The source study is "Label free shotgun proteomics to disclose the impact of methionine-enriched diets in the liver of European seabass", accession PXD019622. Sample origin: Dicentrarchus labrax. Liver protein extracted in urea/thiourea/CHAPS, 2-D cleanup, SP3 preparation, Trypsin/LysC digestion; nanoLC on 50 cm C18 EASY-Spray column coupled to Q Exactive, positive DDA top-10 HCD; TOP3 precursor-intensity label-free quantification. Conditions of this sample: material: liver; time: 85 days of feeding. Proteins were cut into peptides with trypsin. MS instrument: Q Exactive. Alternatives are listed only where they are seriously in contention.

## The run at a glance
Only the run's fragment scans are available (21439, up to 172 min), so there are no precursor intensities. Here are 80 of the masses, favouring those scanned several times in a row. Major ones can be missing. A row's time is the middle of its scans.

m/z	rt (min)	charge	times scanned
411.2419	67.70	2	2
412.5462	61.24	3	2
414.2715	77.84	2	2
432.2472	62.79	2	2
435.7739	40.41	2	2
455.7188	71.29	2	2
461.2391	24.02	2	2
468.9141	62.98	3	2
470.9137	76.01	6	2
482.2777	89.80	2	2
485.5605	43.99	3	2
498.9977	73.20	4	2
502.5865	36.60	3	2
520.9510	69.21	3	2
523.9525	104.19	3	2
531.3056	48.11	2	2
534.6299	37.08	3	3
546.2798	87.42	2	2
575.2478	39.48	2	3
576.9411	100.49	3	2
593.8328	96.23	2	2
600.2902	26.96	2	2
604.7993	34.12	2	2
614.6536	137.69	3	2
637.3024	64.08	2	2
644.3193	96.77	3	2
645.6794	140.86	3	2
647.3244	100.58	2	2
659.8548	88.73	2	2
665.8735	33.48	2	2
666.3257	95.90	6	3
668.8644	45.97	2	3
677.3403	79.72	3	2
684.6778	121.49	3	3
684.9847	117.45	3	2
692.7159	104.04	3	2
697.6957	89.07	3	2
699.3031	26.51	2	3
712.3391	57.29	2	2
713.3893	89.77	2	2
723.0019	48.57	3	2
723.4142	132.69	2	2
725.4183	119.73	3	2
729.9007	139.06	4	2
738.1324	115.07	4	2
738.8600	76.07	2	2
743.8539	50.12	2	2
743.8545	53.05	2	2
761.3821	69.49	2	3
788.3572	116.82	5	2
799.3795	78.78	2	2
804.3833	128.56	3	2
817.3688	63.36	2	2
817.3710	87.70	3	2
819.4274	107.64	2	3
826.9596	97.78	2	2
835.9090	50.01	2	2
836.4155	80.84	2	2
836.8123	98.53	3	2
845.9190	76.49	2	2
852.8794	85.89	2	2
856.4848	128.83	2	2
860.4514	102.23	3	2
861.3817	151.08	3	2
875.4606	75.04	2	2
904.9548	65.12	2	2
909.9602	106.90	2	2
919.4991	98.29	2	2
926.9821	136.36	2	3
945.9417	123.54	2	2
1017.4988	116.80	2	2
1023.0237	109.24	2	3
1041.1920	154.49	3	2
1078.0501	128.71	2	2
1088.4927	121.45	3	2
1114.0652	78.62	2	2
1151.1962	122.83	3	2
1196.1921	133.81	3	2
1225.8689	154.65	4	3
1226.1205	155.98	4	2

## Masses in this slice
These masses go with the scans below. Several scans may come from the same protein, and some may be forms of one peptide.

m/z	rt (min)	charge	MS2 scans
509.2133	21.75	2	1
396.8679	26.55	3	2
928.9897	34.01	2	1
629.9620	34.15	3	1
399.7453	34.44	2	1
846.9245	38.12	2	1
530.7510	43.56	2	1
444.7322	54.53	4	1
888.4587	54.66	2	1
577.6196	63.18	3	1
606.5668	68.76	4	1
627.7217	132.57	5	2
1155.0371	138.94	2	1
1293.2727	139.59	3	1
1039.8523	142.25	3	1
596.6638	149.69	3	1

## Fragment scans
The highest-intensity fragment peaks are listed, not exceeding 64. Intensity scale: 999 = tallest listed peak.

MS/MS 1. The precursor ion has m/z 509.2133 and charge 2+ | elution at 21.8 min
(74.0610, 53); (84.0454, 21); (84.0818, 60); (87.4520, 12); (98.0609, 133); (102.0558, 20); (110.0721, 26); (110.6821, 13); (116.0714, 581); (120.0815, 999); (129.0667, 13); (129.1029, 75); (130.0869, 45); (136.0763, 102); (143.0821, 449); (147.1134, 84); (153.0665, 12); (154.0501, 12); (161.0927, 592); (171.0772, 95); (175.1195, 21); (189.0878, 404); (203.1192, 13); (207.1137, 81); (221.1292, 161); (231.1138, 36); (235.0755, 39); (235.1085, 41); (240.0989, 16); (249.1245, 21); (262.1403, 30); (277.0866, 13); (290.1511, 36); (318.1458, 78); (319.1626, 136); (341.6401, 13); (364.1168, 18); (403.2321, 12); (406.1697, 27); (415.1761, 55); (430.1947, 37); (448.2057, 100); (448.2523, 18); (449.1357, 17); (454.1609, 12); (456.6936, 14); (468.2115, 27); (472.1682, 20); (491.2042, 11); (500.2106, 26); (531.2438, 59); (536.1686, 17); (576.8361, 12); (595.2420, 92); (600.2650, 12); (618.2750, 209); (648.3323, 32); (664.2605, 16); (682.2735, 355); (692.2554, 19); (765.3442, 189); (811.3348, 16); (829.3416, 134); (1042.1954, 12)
Interpreted peaks:
m/z 147.1134: y1 +K
m/z 262.1403: y2 +D
m/z 319.1626: y3 +G
m/z 448.2057: y4 +E
m/z 595.2420: y5 +M[+15.9949]
m/z 682.2735: y6 +S
m/z 341.6401: y6^2+
m/z 829.3416: y7 +F
m/z 415.1761: y7^2+
m/z 189.0878: b2 +ST
m/z 129.1029: y1-H2O
m/z 130.0869: y1-NH3
m/z 430.1947: y4-H2O
m/z 531.2438: y5-CH4SO
m/z 618.2750: y6-CH4SO
m/z 664.2605: y6-H2O
m/z 765.3442: y7-CH4SO
m/z 811.3348: y7-H2O
m/z 406.1697: y7-H2O^2+
m/z 456.6936: y8-H2O^2+
m/z 171.0772: b2-H2O
m/z 318.1458: b3-H2O
m/z 161.0927: a2
m/z 500.2106: p-H2O^2+
m/z 207.1137: internal FS-CO
m/z 221.1292: internal TF-CO
m/z 231.1138: internal TF-H2O
m/z 235.0755: internal SM[+15.9949]
m/z 235.1085: internal FS
m/z 249.1245: internal TF
m/z 277.0866: internal M[+15.9949]E
m/z 364.1168: internal SM[+15.9949]E
m/z 449.1357: internal M[+15.9949]EGD
m/z 74.0610: imm T
m/z 84.0454: imm E-H2O
m/z 84.0818: imm K-NH3
m/z 102.0558: imm E
m/z 120.0815: imm F
Best candidate: STFSM[+15.9949]EGDK [0.99]

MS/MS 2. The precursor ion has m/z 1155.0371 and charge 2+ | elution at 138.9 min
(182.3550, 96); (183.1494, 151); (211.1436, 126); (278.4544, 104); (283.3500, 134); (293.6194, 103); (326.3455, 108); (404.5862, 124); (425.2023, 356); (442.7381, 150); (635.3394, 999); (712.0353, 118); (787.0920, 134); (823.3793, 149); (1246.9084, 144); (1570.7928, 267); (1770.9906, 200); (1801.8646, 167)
Interpreted peaks:
m/z 425.2023: y3 +YDK
m/z 635.3394: y5 +PL
m/z 1570.7928: y13
m/z 1801.8646: y15 +C[+57.0215]A
m/z 183.1494: internal PI-CO
m/z 211.1436: internal PI
Best candidate: YQTDC[+57.0215]APINGYFMIPLYDK [0.60]; another sequence or form [0.40]

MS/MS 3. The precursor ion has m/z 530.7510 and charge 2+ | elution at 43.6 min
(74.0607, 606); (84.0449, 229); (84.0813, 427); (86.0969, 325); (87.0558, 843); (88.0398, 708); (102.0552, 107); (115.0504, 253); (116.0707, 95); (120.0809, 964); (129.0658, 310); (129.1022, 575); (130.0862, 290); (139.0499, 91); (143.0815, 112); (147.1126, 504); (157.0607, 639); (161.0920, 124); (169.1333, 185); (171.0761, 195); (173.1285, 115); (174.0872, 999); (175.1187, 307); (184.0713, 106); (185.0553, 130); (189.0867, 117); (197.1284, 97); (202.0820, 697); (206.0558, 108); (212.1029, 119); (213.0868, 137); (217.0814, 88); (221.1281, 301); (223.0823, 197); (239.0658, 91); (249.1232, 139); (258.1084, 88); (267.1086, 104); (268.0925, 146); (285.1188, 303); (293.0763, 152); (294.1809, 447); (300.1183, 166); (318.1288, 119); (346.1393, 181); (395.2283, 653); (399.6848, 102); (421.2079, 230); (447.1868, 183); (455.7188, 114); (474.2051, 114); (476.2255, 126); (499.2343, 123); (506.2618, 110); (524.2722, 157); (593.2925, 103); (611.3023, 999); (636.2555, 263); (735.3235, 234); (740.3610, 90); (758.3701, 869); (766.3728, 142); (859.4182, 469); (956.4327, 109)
Interpreted peaks:
m/z 147.1126: y1 +K
m/z 294.1809: y2 +F
m/z 395.2283: y3 +T
m/z 524.2722: y4 +E
m/z 611.3023: y5 +S
m/z 758.3701: y6 +F
m/z 859.4182: y7 +T
m/z 202.0820: b2 +NS
m/z 129.1022: y1-H2O
m/z 130.0862: y1-NH3
m/z 506.2618: y4-H2O
m/z 593.2925: y5-H2O
m/z 740.3610: y6-H2O
m/z 421.2079: y7-H2O^2+
m/z 184.0713: b2-H2O
m/z 185.0553: b2-NH3
m/z 285.1188: b3-H2O
m/z 87.0558: a1
m/z 174.0872: a2
m/z 161.0920: internal ST-CO
m/z 171.0761: internal ST-H2O
m/z 189.0867: internal ST
m/z 217.0814: internal SE
m/z 221.1281: internal TF-CO
m/z 249.1232: internal TF
m/z 300.1183: internal SET-H2O
m/z 318.1288: internal SET
m/z 74.0607: imm T
m/z 84.0449: imm E-H2O
m/z 84.0813: imm K-NH3
m/z 102.0552: imm E
m/z 120.0809: imm F
Best candidate: NSTFSETFK [0.99]

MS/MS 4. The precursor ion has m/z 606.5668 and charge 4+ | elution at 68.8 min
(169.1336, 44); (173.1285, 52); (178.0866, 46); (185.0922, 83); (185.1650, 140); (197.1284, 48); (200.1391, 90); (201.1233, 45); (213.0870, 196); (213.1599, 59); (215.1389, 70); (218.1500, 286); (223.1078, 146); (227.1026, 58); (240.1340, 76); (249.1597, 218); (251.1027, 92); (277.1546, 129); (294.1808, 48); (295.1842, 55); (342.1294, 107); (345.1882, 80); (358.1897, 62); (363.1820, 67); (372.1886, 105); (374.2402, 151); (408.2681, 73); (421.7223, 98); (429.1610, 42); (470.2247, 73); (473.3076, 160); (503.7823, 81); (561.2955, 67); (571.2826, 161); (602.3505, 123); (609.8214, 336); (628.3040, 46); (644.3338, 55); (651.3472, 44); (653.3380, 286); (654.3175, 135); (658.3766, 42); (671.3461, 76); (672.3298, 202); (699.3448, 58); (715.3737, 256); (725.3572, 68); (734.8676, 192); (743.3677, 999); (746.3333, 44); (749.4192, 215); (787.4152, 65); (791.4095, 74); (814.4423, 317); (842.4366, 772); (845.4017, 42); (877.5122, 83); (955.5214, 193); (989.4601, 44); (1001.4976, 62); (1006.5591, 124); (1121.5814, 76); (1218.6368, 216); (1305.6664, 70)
Interpreted peaks:
m/z 218.1500: y2 +AK
m/z 374.2402: y4 +GV
m/z 473.3076: y5 +V
m/z 602.3505: y6 +E
m/z 749.4192: y7 +F
m/z 877.5122: y8 +K
m/z 1006.5591: y9 +E
m/z 503.7823: y9^2+
m/z 1121.5814: y10 +D
m/z 561.2955: y10^2+
m/z 1218.6368: y11 +P
m/z 609.8214: y11^2+
m/z 1305.6664: y12 +S
m/z 653.3380: y12^2+
m/z 734.8676: y13^2+ +Y
m/z 791.4095: y14^2+ +L
m/z 345.1882: b3 +TSR
m/z 571.2826: b5 +PE
m/z 672.3298: b6 +T
m/z 743.3677: b7 +A
m/z 372.1886: b7^2+
m/z 842.4366: b8 +V
m/z 421.7223: b8^2+
m/z 955.5214: b9 +L
m/z 200.1391: y2-H2O
m/z 201.1233: y2-NH3
m/z 644.3338: y12-H2O^2+
m/z 654.3175: b6-H2O
m/z 725.3572: b7-H2O
m/z 363.1820: b7-H2O^2+
m/z 715.3737: a7
m/z 814.4423: a8
m/z 185.0922: internal SP
m/z 185.1650: internal VL-CO
m/z 213.0870: internal PD
m/z 213.1599: internal VL
m/z 223.1078: internal YS-CO
m/z 227.1026: internal PE
m/z 249.1597: internal LY-CO
m/z 251.1027: internal YS
m/z 277.1546: internal LY
m/z 342.1294: internal PDE
m/z 429.1610: internal SPDE
m/z 470.2247: internal PDEK
m/z 746.3333: internal PDEKFE
Best candidate: TSRPETAVLYSPDEKFEVGVAK [0.99]

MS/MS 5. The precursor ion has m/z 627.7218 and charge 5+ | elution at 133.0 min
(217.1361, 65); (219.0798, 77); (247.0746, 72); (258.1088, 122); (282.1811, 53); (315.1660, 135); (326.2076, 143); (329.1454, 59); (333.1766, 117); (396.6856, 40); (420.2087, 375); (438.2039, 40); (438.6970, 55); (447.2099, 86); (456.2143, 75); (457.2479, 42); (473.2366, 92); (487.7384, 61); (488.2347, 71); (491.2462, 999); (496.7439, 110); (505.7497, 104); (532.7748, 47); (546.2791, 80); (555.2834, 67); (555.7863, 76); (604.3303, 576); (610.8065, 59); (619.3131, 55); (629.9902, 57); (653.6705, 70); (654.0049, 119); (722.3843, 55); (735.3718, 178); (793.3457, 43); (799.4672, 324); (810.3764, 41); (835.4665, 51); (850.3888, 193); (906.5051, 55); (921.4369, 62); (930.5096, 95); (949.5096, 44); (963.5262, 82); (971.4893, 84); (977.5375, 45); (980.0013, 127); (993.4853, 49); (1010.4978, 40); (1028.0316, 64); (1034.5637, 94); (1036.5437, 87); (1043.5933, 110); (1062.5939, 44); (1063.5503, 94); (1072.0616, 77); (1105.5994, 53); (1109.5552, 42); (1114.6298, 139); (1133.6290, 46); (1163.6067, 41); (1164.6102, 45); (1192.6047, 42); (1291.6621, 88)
Interpreted peaks:
m/z 333.1766: y3 +EGK
m/z 420.2087: y4 +S
m/z 491.2462: y5 +A
m/z 604.3303: y6 +L
m/z 735.3718: y7 +M
m/z 921.4369: y9 +AD
m/z 496.7439: y10^2+ +A
m/z 810.3764: b7
m/z 456.2143: b8^2+ +T
m/z 1010.4978: b9 +V
m/z 505.7497: b9^2+
m/z 1109.5552: b10 +V
m/z 555.2834: b10^2+
m/z 619.3131: b12^2+ +GA
m/z 629.9902: b18^3+
m/z 980.0013: b19^2+ +A
m/z 653.6705: b19^3+
m/z 1036.5437: b20^2+ +L
m/z 1072.0616: b21^2+ +A
m/z 315.1660: y3-H2O
m/z 473.2366: y5-H2O
m/z 487.7384: y10-H2O^2+
m/z 793.3457: b7-NH3
m/z 396.6856: b7-H2O^2+
m/z 447.2099: b8-H2O^2+
m/z 546.2791: b10-H2O^2+
m/z 971.4893: b19-NH3^2+
m/z 1028.0316: b20-NH3^2+
m/z 1063.5503: b21-NH3^2+
m/z 219.0798: internal DM-CO
m/z 247.0746: internal DM
m/z 258.1088: internal AAD
m/z 329.1454: internal AAAD
m/z 555.7863: b10^2+ isotope
m/z 654.0049: b19^3+ isotope
Best candidate: QSDKDHVTVVGAGITLHEALAAADMLASEGK [0.99]

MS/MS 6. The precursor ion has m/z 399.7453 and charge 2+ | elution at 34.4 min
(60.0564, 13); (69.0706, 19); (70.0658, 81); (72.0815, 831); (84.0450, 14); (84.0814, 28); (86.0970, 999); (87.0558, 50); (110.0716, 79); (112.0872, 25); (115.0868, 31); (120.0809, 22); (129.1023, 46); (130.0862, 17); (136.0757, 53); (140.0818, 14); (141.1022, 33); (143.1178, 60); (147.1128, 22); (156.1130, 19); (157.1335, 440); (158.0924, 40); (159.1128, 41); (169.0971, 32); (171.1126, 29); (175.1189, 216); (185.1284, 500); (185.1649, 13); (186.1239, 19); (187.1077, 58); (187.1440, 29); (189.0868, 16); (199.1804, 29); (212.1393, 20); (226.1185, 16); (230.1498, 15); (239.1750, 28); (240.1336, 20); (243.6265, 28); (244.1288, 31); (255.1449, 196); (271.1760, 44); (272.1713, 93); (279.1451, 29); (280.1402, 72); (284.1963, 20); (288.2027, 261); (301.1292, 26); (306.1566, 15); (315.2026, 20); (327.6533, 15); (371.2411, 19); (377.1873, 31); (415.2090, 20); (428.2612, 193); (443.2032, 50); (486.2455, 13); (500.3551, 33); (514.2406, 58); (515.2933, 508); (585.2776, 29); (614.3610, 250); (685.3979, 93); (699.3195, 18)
Interpreted peaks:
m/z 175.1189: y1 +R
m/z 272.1713: y2 +P
m/z 371.2411: y3 +V
m/z 428.2612: y4 +G
m/z 515.2933: y5 +S
m/z 614.3610: y6 +V
m/z 685.3979: y7 +A
m/z 185.1284: b2 +LA
m/z 284.1963: b3 +V
m/z 158.0924: y1-NH3
m/z 255.1449: y2-NH3
m/z 157.1335: a2
m/z 143.1178: internal AV-CO
m/z 159.1128: internal VS-CO
m/z 169.0971: internal VS-H2O
m/z 171.1126: internal AV
m/z 187.1077: internal VS
m/z 226.1185: internal VSG-H2O
m/z 244.1288: internal VSG
m/z 70.0658: imm P
m/z 72.0815: imm V
m/z 86.0970: imm L/I
m/z 112.0872: imm R-NH3
Best candidate: LAVSGVPR [0.99]
Apparently also in the isolation window: AAHYAANVIIR, charge 3, m/z 400.23; its peaks: b3 280.1402, y2 288.2027, b4 443.2032, y4 500.3551, b5 514.2406, b6 585.2776, b7 699.3195

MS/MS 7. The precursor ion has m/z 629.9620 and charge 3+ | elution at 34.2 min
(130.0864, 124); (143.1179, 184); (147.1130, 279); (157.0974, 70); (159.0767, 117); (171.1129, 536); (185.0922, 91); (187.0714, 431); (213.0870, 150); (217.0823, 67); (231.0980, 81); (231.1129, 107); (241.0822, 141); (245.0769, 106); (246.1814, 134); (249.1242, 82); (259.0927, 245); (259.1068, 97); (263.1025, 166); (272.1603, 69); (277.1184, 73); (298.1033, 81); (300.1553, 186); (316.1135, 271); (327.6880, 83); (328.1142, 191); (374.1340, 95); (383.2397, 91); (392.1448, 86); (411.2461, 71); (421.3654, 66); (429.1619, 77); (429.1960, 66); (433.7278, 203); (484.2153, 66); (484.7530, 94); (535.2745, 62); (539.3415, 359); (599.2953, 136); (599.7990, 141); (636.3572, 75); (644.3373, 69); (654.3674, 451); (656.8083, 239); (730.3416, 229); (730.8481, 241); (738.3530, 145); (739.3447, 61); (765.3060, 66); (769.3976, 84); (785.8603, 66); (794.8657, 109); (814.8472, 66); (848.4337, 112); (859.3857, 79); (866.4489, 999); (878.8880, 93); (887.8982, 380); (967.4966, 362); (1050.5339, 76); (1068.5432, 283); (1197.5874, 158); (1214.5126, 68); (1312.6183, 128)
Interpreted peaks:
m/z 147.1130: y1 +K
m/z 246.1814: y2 +V
m/z 383.2397: y3 +H
m/z 539.3415: y4 +R
m/z 654.3674: y5 +D
m/z 327.6880: y5^2+
m/z 769.3976: y6 +D
m/z 866.4489: y7 +P
m/z 433.7278: y7^2+
m/z 967.4966: y8 +T
m/z 1068.5432: y9 +T
m/z 1197.5874: y10 +E
m/z 599.2953: y10^2+
m/z 1312.6183: y11 +D
m/z 656.8083: y11^2+
m/z 730.3416: y12^2+ +F
m/z 794.8657: y13^2+ +E
m/z 859.3857: y14^2+ +E
m/z 887.8982: y15^2+ +G
m/z 171.1129: b2 +LG
m/z 300.1553: b3 +E
m/z 429.1960: b4 +E
m/z 130.0864: y1-NH3
m/z 636.3572: y5-H2O
m/z 848.4337: y7-H2O
m/z 1050.5339: y9-H2O
m/z 785.8603: y13-H2O^2+
m/z 878.8880: y15-H2O^2+
m/z 143.1179: a2
m/z 272.1603: a3
m/z 159.0767: internal GE-CO
m/z 185.0922: internal PD-CO
m/z 187.0714: internal GE
m/z 213.0870: internal PD
m/z 217.0823: internal DE-CO
m/z 231.0980: internal ET
m/z 241.0822: internal EE-H2O
m/z 245.0769: internal DE
m/z 249.1242: internal EF-CO
m/z 259.0927: internal EE
m/z 259.1068: internal EF-H2O
m/z 263.1025: internal FD
m/z 277.1184: internal EF
m/z 298.1033: internal GEE-H2O
m/z 316.1135: internal GEE
m/z 328.1142: internal PDD
m/z 374.1340: internal EFD-H2O
m/z 392.1448: internal EFD
m/z 429.1619: internal TPDD
m/z 484.2153: internal PDDR
m/z 599.7990: y10^2+ isotope
m/z 730.8481: y12^2+ isotope
Best candidate: LGEEFDETTPDDRHVK [0.99]

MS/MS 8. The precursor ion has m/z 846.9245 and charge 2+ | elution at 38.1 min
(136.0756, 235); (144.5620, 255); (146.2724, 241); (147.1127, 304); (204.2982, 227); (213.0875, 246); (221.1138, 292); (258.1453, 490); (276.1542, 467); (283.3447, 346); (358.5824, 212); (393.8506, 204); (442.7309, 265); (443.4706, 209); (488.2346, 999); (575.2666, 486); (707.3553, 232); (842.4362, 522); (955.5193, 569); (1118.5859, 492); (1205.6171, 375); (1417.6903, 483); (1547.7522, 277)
Relative to scan 4, the neutral mass is about 730.40 Da lighter. Shared peaks include that scan's b8 and b9. Moved by the same mass: that scan's y8 to 147.1127 (y1 here), y9 to 276.1542 (y2 here), y11 to 488.2346 (y4 here), y12 to 575.2666 (y5 here).
Interpreted peaks:
m/z 147.1127: y1 +K
m/z 276.1542: y2 +E
m/z 488.2346: y4 +PD
m/z 575.2666: y5 +S
m/z 842.4362: b8
m/z 955.5193: b9 +L
m/z 1118.5859: b10 +Y
m/z 1205.6171: b11 +S
m/z 1417.6903: b13 +PD
m/z 258.1453: y2-H2O
m/z 213.0875: internal PD
m/z 136.0756: imm Y
Best candidate: TSRPETAVLYSPDEK [0.90]

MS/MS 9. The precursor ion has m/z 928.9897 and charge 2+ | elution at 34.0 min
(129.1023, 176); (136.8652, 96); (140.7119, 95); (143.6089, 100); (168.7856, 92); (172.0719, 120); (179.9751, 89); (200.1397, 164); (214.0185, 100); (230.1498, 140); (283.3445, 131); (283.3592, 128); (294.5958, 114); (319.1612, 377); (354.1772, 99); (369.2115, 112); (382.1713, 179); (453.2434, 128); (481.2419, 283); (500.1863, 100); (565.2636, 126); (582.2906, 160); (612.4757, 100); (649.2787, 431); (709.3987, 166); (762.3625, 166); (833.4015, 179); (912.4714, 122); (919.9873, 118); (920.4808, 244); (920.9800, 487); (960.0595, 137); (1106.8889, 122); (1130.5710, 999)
Interpreted peaks:
m/z 319.1612: y3 +GDK
m/z 649.2787: y6 +SQD
m/z 762.3625: y7 +I
m/z 833.4015: y8 +A
m/z 1130.5710: y11 +PTV
m/z 129.1023: y1-H2O
m/z 382.1713: b4-NH3
m/z 481.2419: b5-NH3
m/z 582.2906: b6-NH3
m/z 709.3987: b7-H2O
m/z 200.1397: a2
m/z 919.9873: p-H2O^2+
m/z 920.4808: p-NH3^2+
m/z 172.0719: internal GN
m/z 230.1498: internal TK
m/z 369.2115: internal PTVA
m/z 920.9800: p-NH3^2+ isotope
Best candidate: QVGNVTKPTVAISQDGDK [0.90]

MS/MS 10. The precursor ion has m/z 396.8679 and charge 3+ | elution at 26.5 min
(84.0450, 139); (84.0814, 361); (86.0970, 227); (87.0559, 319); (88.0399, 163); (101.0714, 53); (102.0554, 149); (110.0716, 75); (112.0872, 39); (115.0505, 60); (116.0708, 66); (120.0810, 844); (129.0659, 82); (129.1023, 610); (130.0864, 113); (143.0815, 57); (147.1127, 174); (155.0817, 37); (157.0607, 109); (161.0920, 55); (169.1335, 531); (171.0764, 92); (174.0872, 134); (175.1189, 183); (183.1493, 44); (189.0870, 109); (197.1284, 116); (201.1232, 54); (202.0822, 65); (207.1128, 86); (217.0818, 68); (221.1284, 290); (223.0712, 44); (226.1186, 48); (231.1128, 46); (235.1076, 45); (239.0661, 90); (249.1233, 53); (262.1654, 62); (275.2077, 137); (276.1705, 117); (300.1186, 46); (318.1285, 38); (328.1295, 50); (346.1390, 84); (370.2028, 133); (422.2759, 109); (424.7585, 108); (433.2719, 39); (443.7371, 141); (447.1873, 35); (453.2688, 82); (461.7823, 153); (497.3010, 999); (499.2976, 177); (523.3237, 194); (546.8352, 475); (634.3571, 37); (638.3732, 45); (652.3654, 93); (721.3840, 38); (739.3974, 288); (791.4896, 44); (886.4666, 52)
Against scan 3, this peptide measures about 128.09 Da heavier. The peaks in common include that scan's b2 and y1. Moved by the same mass: scan 3's y2 to 422.2759 (y3 here), y3 to 523.3237 (y4 here), y4 to 652.3654 (y5 here), y5 to 739.3974 (y6 here), y6 to 886.4666 (y7 here).
Interpreted peaks:
m/z 147.1127: y1 +K
m/z 275.2077: y2 +K
m/z 422.2759: y3 +F
m/z 523.3237: y4 +T
m/z 262.1654: y4^2+
m/z 652.3654: y5 +E
m/z 739.3974: y6 +S
m/z 370.2028: y6^2+
m/z 886.4666: y7 +F
m/z 443.7371: y7^2+
m/z 202.0822: b2 +NS
m/z 129.1023: y1-H2O
m/z 130.0864: y1-NH3
m/z 634.3571: y5-H2O
m/z 721.3840: y6-H2O
m/z 87.0559: a1
m/z 174.0872: a2
m/z 300.1186: internal SET-H2O
m/z 318.1285: internal SET
m/z 84.0450: imm E-H2O
m/z 84.0814: imm K-NH3
m/z 102.0554: imm E
m/z 120.0810: imm F
Best candidate: NSTFSETFKK [0.99]

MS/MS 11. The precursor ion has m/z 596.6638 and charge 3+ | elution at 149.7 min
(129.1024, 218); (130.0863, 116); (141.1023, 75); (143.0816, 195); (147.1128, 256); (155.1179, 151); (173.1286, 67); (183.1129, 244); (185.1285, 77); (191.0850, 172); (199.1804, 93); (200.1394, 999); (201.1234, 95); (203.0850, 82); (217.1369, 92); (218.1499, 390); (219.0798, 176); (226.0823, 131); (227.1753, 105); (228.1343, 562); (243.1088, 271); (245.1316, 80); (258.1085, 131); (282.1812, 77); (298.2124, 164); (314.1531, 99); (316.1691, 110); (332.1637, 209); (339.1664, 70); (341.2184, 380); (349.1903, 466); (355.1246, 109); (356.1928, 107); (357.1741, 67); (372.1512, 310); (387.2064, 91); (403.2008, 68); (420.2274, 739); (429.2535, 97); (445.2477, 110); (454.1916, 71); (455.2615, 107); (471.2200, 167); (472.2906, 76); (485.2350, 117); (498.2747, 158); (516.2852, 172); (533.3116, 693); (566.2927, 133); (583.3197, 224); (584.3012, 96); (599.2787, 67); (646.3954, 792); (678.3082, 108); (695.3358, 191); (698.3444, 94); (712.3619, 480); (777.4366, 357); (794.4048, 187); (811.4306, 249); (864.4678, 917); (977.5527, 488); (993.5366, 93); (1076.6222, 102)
Interpreted peaks:
m/z 147.1128: y1 +K
m/z 218.1499: y2 +A
m/z 349.1903: y3 +M
m/z 420.2274: y4 +A
m/z 533.3116: y5 +L
m/z 646.3954: y6 +L
m/z 777.4366: y7 +M
m/z 864.4678: y8 +S
m/z 977.5527: y9 +L
m/z 1076.6222: y10 +V
m/z 228.1343: b2 +NL
m/z 341.2184: b3 +I
m/z 455.2615: b4 +N
m/z 583.3197: b5 +Q
m/z 712.3619: b6 +E
m/z 811.4306: b7 +V
m/z 129.1024: y1-H2O
m/z 130.0863: y1-NH3
m/z 201.1234: y2-NH3
m/z 332.1637: y3-NH3
m/z 403.2008: y4-NH3
m/z 516.2852: y5-NH3
m/z 566.2927: b5-NH3
m/z 695.3358: b6-NH3
m/z 794.4048: b7-NH3
m/z 993.5366: b9-H2O
m/z 200.1394: a2
m/z 185.1285: internal LA
m/z 191.0850: internal SM-CO
m/z 199.1804: internal LI-CO
m/z 203.0850: internal AM
m/z 217.1369: internal ML-CO
m/z 219.0798: internal SM
m/z 227.1753: internal LI
m/z 243.1088: internal NQ
m/z 245.1316: internal ML
m/z 258.1085: internal QE
m/z 298.2124: internal LLA
m/z 316.1691: internal LAM
m/z 339.1664: internal QEV-H2O
m/z 356.1928: internal INQ
m/z 357.1741: internal QEV
m/z 372.1512: internal NQE
m/z 387.2064: internal LAMA
m/z 429.2535: internal MLLA
m/z 445.2477: internal LSML
m/z 471.2200: internal NQEV
m/z 485.2350: internal INQE
Best candidate: NLINQEVLSMLLAMAK [0.99]

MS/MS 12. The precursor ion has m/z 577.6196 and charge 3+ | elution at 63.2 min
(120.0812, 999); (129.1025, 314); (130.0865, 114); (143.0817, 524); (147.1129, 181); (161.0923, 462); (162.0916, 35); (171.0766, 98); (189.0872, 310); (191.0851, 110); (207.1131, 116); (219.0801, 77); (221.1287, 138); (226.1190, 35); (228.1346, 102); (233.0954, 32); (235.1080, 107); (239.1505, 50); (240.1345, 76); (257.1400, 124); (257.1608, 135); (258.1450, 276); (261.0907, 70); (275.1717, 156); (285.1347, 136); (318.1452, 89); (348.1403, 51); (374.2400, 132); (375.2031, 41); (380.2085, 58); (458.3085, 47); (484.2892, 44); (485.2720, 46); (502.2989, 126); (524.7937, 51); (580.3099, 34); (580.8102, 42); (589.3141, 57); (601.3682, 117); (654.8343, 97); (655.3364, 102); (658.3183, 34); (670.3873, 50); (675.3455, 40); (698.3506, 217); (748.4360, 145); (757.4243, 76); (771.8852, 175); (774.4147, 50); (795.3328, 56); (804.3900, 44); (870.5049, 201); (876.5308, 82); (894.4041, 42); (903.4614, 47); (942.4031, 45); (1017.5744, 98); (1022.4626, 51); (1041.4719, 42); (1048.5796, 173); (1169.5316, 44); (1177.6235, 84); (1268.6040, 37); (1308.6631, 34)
Relative to scan 1, this peptide measures about 713.42 Da heavier. Recurring here: that scan's b2 and y1. Moved by the same mass, divided by the ion's charge: scan 1's y5 to 1308.6631 (y11 here), y6^2+ to 698.3506 (y12^2+ here), y7^2+ to 771.8852 (y13^2+ here).
Interpreted peaks:
m/z 147.1129: y1 +K
m/z 275.1717: y2 +Q
m/z 374.2400: y3 +V
m/z 502.2989: y4 +Q
m/z 601.3682: y5 +V
m/z 748.4360: y6 +F
m/z 876.5308: y7 +K
m/z 1048.5796: y9 +GD
m/z 524.7937: y9^2+
m/z 1177.6235: y10 +E
m/z 589.3141: y10^2+
m/z 1308.6631: y11 +M
m/z 654.8343: y11^2+
m/z 698.3506: y12^2+ +S
m/z 771.8852: y13^2+ +F
m/z 189.0872: b2 +ST
m/z 129.1025: y1-H2O
m/z 130.0865: y1-NH3
m/z 257.1608: y2-H2O
m/z 258.1450: y2-NH3
m/z 484.2892: y4-H2O
m/z 485.2720: y4-NH3
m/z 580.3099: y10-H2O^2+
m/z 171.0766: b2-H2O
m/z 318.1452: b3-H2O
m/z 161.0923: a2
m/z 191.0851: internal SM-CO
m/z 207.1131: internal FS-CO
m/z 219.0801: internal SM
m/z 228.1346: internal VQ
m/z 233.0954: internal ME-CO
m/z 235.1080: internal FS
m/z 261.0907: internal ME
m/z 375.2031: internal FVQ
m/z 120.0812: imm F
m/z 580.8102: y10-H2O^2+ isotope
m/z 655.3364: y11^2+ isotope
Best candidate: STFSMEGDKFVQVQK [0.99]

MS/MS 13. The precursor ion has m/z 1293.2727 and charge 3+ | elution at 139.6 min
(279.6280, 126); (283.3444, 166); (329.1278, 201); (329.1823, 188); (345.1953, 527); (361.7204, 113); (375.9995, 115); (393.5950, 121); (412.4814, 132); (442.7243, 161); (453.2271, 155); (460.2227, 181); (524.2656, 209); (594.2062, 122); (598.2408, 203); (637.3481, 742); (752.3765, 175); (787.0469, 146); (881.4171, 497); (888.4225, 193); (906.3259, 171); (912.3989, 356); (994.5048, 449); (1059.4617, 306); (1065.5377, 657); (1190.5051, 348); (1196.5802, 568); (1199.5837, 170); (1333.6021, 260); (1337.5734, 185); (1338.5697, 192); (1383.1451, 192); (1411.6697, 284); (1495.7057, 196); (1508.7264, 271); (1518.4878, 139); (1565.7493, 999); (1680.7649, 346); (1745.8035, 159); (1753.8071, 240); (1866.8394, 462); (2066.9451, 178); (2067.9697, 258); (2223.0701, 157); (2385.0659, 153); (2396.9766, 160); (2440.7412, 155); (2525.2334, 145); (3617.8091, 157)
Interpreted peaks:
m/z 453.2271: y3 +MFR
m/z 524.2656: y4 +A
m/z 637.3481: y5 +L
m/z 752.3765: y6 +D
m/z 881.4171: y7 +E
m/z 994.5048: y8 +L
m/z 1065.5377: y9 +A
m/z 1196.5802: y10 +M
m/z 1411.6697: y12 +SQ
m/z 1508.7264: y13 +P
m/z 1565.7493: y14 +G
m/z 1680.7649: y15 +D
m/z 1866.8394: y17 +GE
m/z 2066.9451: y19 +SI
m/z 460.2227: b5
m/z 888.4225: b9
m/z 329.1823: internal ISQ
Best candidate: MGAISQSNVNLVGSHC[+57.0215]GVSIGEDGPSQMALEDLAMFR [0.98]

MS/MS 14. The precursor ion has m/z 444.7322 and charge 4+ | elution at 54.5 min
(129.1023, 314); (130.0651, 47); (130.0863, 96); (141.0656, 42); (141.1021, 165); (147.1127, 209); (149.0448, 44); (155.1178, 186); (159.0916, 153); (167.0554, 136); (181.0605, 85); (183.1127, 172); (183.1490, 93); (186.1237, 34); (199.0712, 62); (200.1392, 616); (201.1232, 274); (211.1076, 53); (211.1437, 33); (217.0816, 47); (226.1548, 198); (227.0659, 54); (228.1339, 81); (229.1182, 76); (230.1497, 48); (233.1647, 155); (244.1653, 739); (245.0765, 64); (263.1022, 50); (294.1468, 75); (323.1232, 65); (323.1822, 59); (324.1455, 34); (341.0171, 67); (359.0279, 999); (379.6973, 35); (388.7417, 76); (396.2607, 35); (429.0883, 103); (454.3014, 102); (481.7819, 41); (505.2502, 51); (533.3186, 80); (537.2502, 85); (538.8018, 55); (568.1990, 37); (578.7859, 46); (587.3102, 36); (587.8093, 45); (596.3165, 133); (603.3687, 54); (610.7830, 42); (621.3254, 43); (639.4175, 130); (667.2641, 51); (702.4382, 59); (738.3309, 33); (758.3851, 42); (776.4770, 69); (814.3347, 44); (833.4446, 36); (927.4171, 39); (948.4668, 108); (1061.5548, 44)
Interpreted peaks:
m/z 147.1127: y1 +K
m/z 244.1653: y2 +P
m/z 454.3014: y4 +PI
m/z 639.4175: y6 +GK
m/z 776.4770: y7 +H
m/z 388.7417: y7^2+
m/z 481.7819: y8^2+ +W
m/z 538.8018: y9^2+ +N
m/z 596.3165: y10^2+ +D
m/z 228.1339: b2 +NI
m/z 129.1023: y1-H2O
m/z 130.0863: y1-NH3
m/z 226.1548: y2-H2O
m/z 587.3102: y10-H2O^2+
m/z 211.1076: b2-NH3
m/z 200.1392: a2
m/z 323.1822: internal HGK
m/z 396.2607: internal GKPI
m/z 159.0916: imm W
m/z 587.8093: y10-H2O^2+ isotope
Best candidate: NIEDLDNWHGKPIPK [0.99]

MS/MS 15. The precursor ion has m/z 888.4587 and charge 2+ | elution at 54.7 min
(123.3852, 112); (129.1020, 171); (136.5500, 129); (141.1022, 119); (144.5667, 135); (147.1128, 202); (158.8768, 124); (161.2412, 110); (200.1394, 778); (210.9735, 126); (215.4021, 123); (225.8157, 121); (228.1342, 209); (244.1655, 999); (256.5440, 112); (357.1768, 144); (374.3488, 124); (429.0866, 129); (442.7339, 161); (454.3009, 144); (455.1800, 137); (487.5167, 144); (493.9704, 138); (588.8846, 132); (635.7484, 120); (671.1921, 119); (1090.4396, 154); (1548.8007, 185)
The same neutral mass as scan 14, in a different charge state and at about the same time. Recurring here: scan 14's b2, y1, y2 and y4.
Interpreted peaks:
m/z 147.1128: y1 +K
m/z 244.1655: y2 +P
m/z 454.3009: y4 +PI
m/z 228.1342: b2 +NI
m/z 357.1768: b3 +E
m/z 129.1020: y1-H2O
m/z 455.1800: b4-NH3
m/z 200.1394: a2
Best candidate: NIEDLDNWHGKPIPK [0.90]

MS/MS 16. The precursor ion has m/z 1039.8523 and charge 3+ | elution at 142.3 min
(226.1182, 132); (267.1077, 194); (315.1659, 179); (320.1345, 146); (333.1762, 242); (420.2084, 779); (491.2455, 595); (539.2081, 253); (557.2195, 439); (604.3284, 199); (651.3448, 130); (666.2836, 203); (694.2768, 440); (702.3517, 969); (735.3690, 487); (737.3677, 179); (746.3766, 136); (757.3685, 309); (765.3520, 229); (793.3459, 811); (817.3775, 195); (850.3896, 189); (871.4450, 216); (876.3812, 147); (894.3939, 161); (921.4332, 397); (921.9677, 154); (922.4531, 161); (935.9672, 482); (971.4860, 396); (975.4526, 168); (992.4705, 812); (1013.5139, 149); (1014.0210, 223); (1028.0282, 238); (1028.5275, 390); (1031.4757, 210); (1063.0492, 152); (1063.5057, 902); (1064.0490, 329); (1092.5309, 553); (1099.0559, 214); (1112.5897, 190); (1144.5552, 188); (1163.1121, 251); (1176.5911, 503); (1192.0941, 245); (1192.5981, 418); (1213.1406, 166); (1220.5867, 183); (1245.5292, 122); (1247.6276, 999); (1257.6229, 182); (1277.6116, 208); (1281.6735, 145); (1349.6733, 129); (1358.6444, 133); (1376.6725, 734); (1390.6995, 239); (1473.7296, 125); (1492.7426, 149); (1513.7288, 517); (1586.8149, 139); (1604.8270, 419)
Compared with scan 5, the neutral mass is about 17.04 Da lighter. The peaks in common include scan 5's y3, y4, y5, y6, y7 and y9. Shifted by that mass, divided by the ion's charge: that scan's b7 to 793.3459, b10 to 1092.5309, b19^2+ to 971.4860, b20^2+ to 1028.0282.
Interpreted peaks:
m/z 333.1762: y3 +EGK
m/z 420.2084: y4 +S
m/z 491.2455: y5 +A
m/z 604.3284: y6 +L
m/z 735.3690: y7 +M
m/z 850.3896: y8 +D
m/z 921.4332: y9 +A
m/z 992.4705: y10 +A
m/z 1063.5057: y11 +A
m/z 1176.5911: y12 +L
m/z 1247.6276: y13 +A
m/z 1376.6725: y14 +E
m/z 1513.7288: y15 +H
m/z 757.3685: y15^2+
m/z 1013.5139: y21^2+
m/z 1063.0492: y22^2+ +V
m/z 1112.5897: y23^2+ +V
m/z 1163.1121: y24^2+ +T
m/z 557.2195: b5
m/z 694.2768: b6 +H
m/z 793.3459: b7 +V
m/z 894.3939: b8 +T
m/z 1092.5309: b10 +VV
m/z 1220.5867: b12 +GA
m/z 1277.6116: b13 +G
m/z 1390.6995: b14 +I
m/z 746.3766: b15^2+ +T
m/z 1604.8270: b16 +L
m/z 871.4450: b17^2+ +H
m/z 935.9672: b18^2+ +E
m/z 971.4860: b19^2+ +A
m/z 1028.0282: b20^2+ +L
m/z 1099.0559: b22^2+ +AA
m/z 1192.0941: b24^2+ +AD
m/z 1257.6229: b25^2+ +M
m/z 1349.6733: b27^2+ +LA
m/z 315.1659: y3-H2O
m/z 539.2081: b5-H2O
m/z 876.3812: b8-H2O
m/z 975.4526: b9-H2O
m/z 1473.7296: b15-H2O
m/z 737.3677: b15-H2O^2+
m/z 1586.8149: b16-H2O
m/z 666.2836: a6
m/z 765.3520: a7
m/z 1192.5981: a12
m/z 267.1077: internal HE
m/z 1014.0210: y21^2+ isotope
m/z 1028.5275: b20^2+ isotope
Best candidate: [-17.0265]-QSDKDHVTVVGAGITLHEALAAADMLASEGK [0.99]

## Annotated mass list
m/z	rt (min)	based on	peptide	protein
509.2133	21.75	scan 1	STFSM[+15.9949]EGDK	fabp7a
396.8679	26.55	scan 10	NSTFSETFKK	tktb
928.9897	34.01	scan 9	QVGNVTKPTVAISQDGDK	fabp7a
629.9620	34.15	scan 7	LGEEFDETTPDDRHVK	fabp7a
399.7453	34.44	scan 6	LAVSGVPR	tktb
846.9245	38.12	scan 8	TSRPETAVLYSPDEK	tktb
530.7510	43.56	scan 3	NSTFSETFK	tktb
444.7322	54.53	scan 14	NIEDLDNWHGKPIPK	tktb
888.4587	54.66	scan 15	NIEDLDNWHGKPIPK	tktb
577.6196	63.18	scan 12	STFSMEGDKFVQVQK	fabp7a
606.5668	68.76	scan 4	TSRPETAVLYSPDEKFEVGVAK	tktb
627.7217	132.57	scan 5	QSDKDHVTVVGAGITLHEALAAADMLASEGK	tktb
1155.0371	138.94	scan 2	YQTDC[+57.0215]APINGYFMIPLYDK (uncertain)	nomo, if the peptide is right
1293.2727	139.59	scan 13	MGAISQSNVNLVGSHC[+57.0215]GVSIGEDGPSQMALEDLAMFR	tktb
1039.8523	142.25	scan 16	[-17.0265]-QSDKDHVTVVGAGITLHEALAAADMLASEGK	tktb
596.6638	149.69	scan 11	NLINQEVLSMLLAMAK	gpia

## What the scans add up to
- Scans 1, 7, 9 and 12: 4 peptides of Cellular retinoic acid-binding protein 1 (fabp7a, A0A8P4KRT7). These scans cover residues 32-49 and 67-97 of its 132 residues.
- Scans 3, 4, 5, 6, 8, 10, 13, 14, 15 and 16: 8 peptides of Transketolase (tktb, A0A8C4HB22). These scans cover residues 253-267, 348-357, 406-442, 476-497, 501-531 and 591-598 of its 629 residues.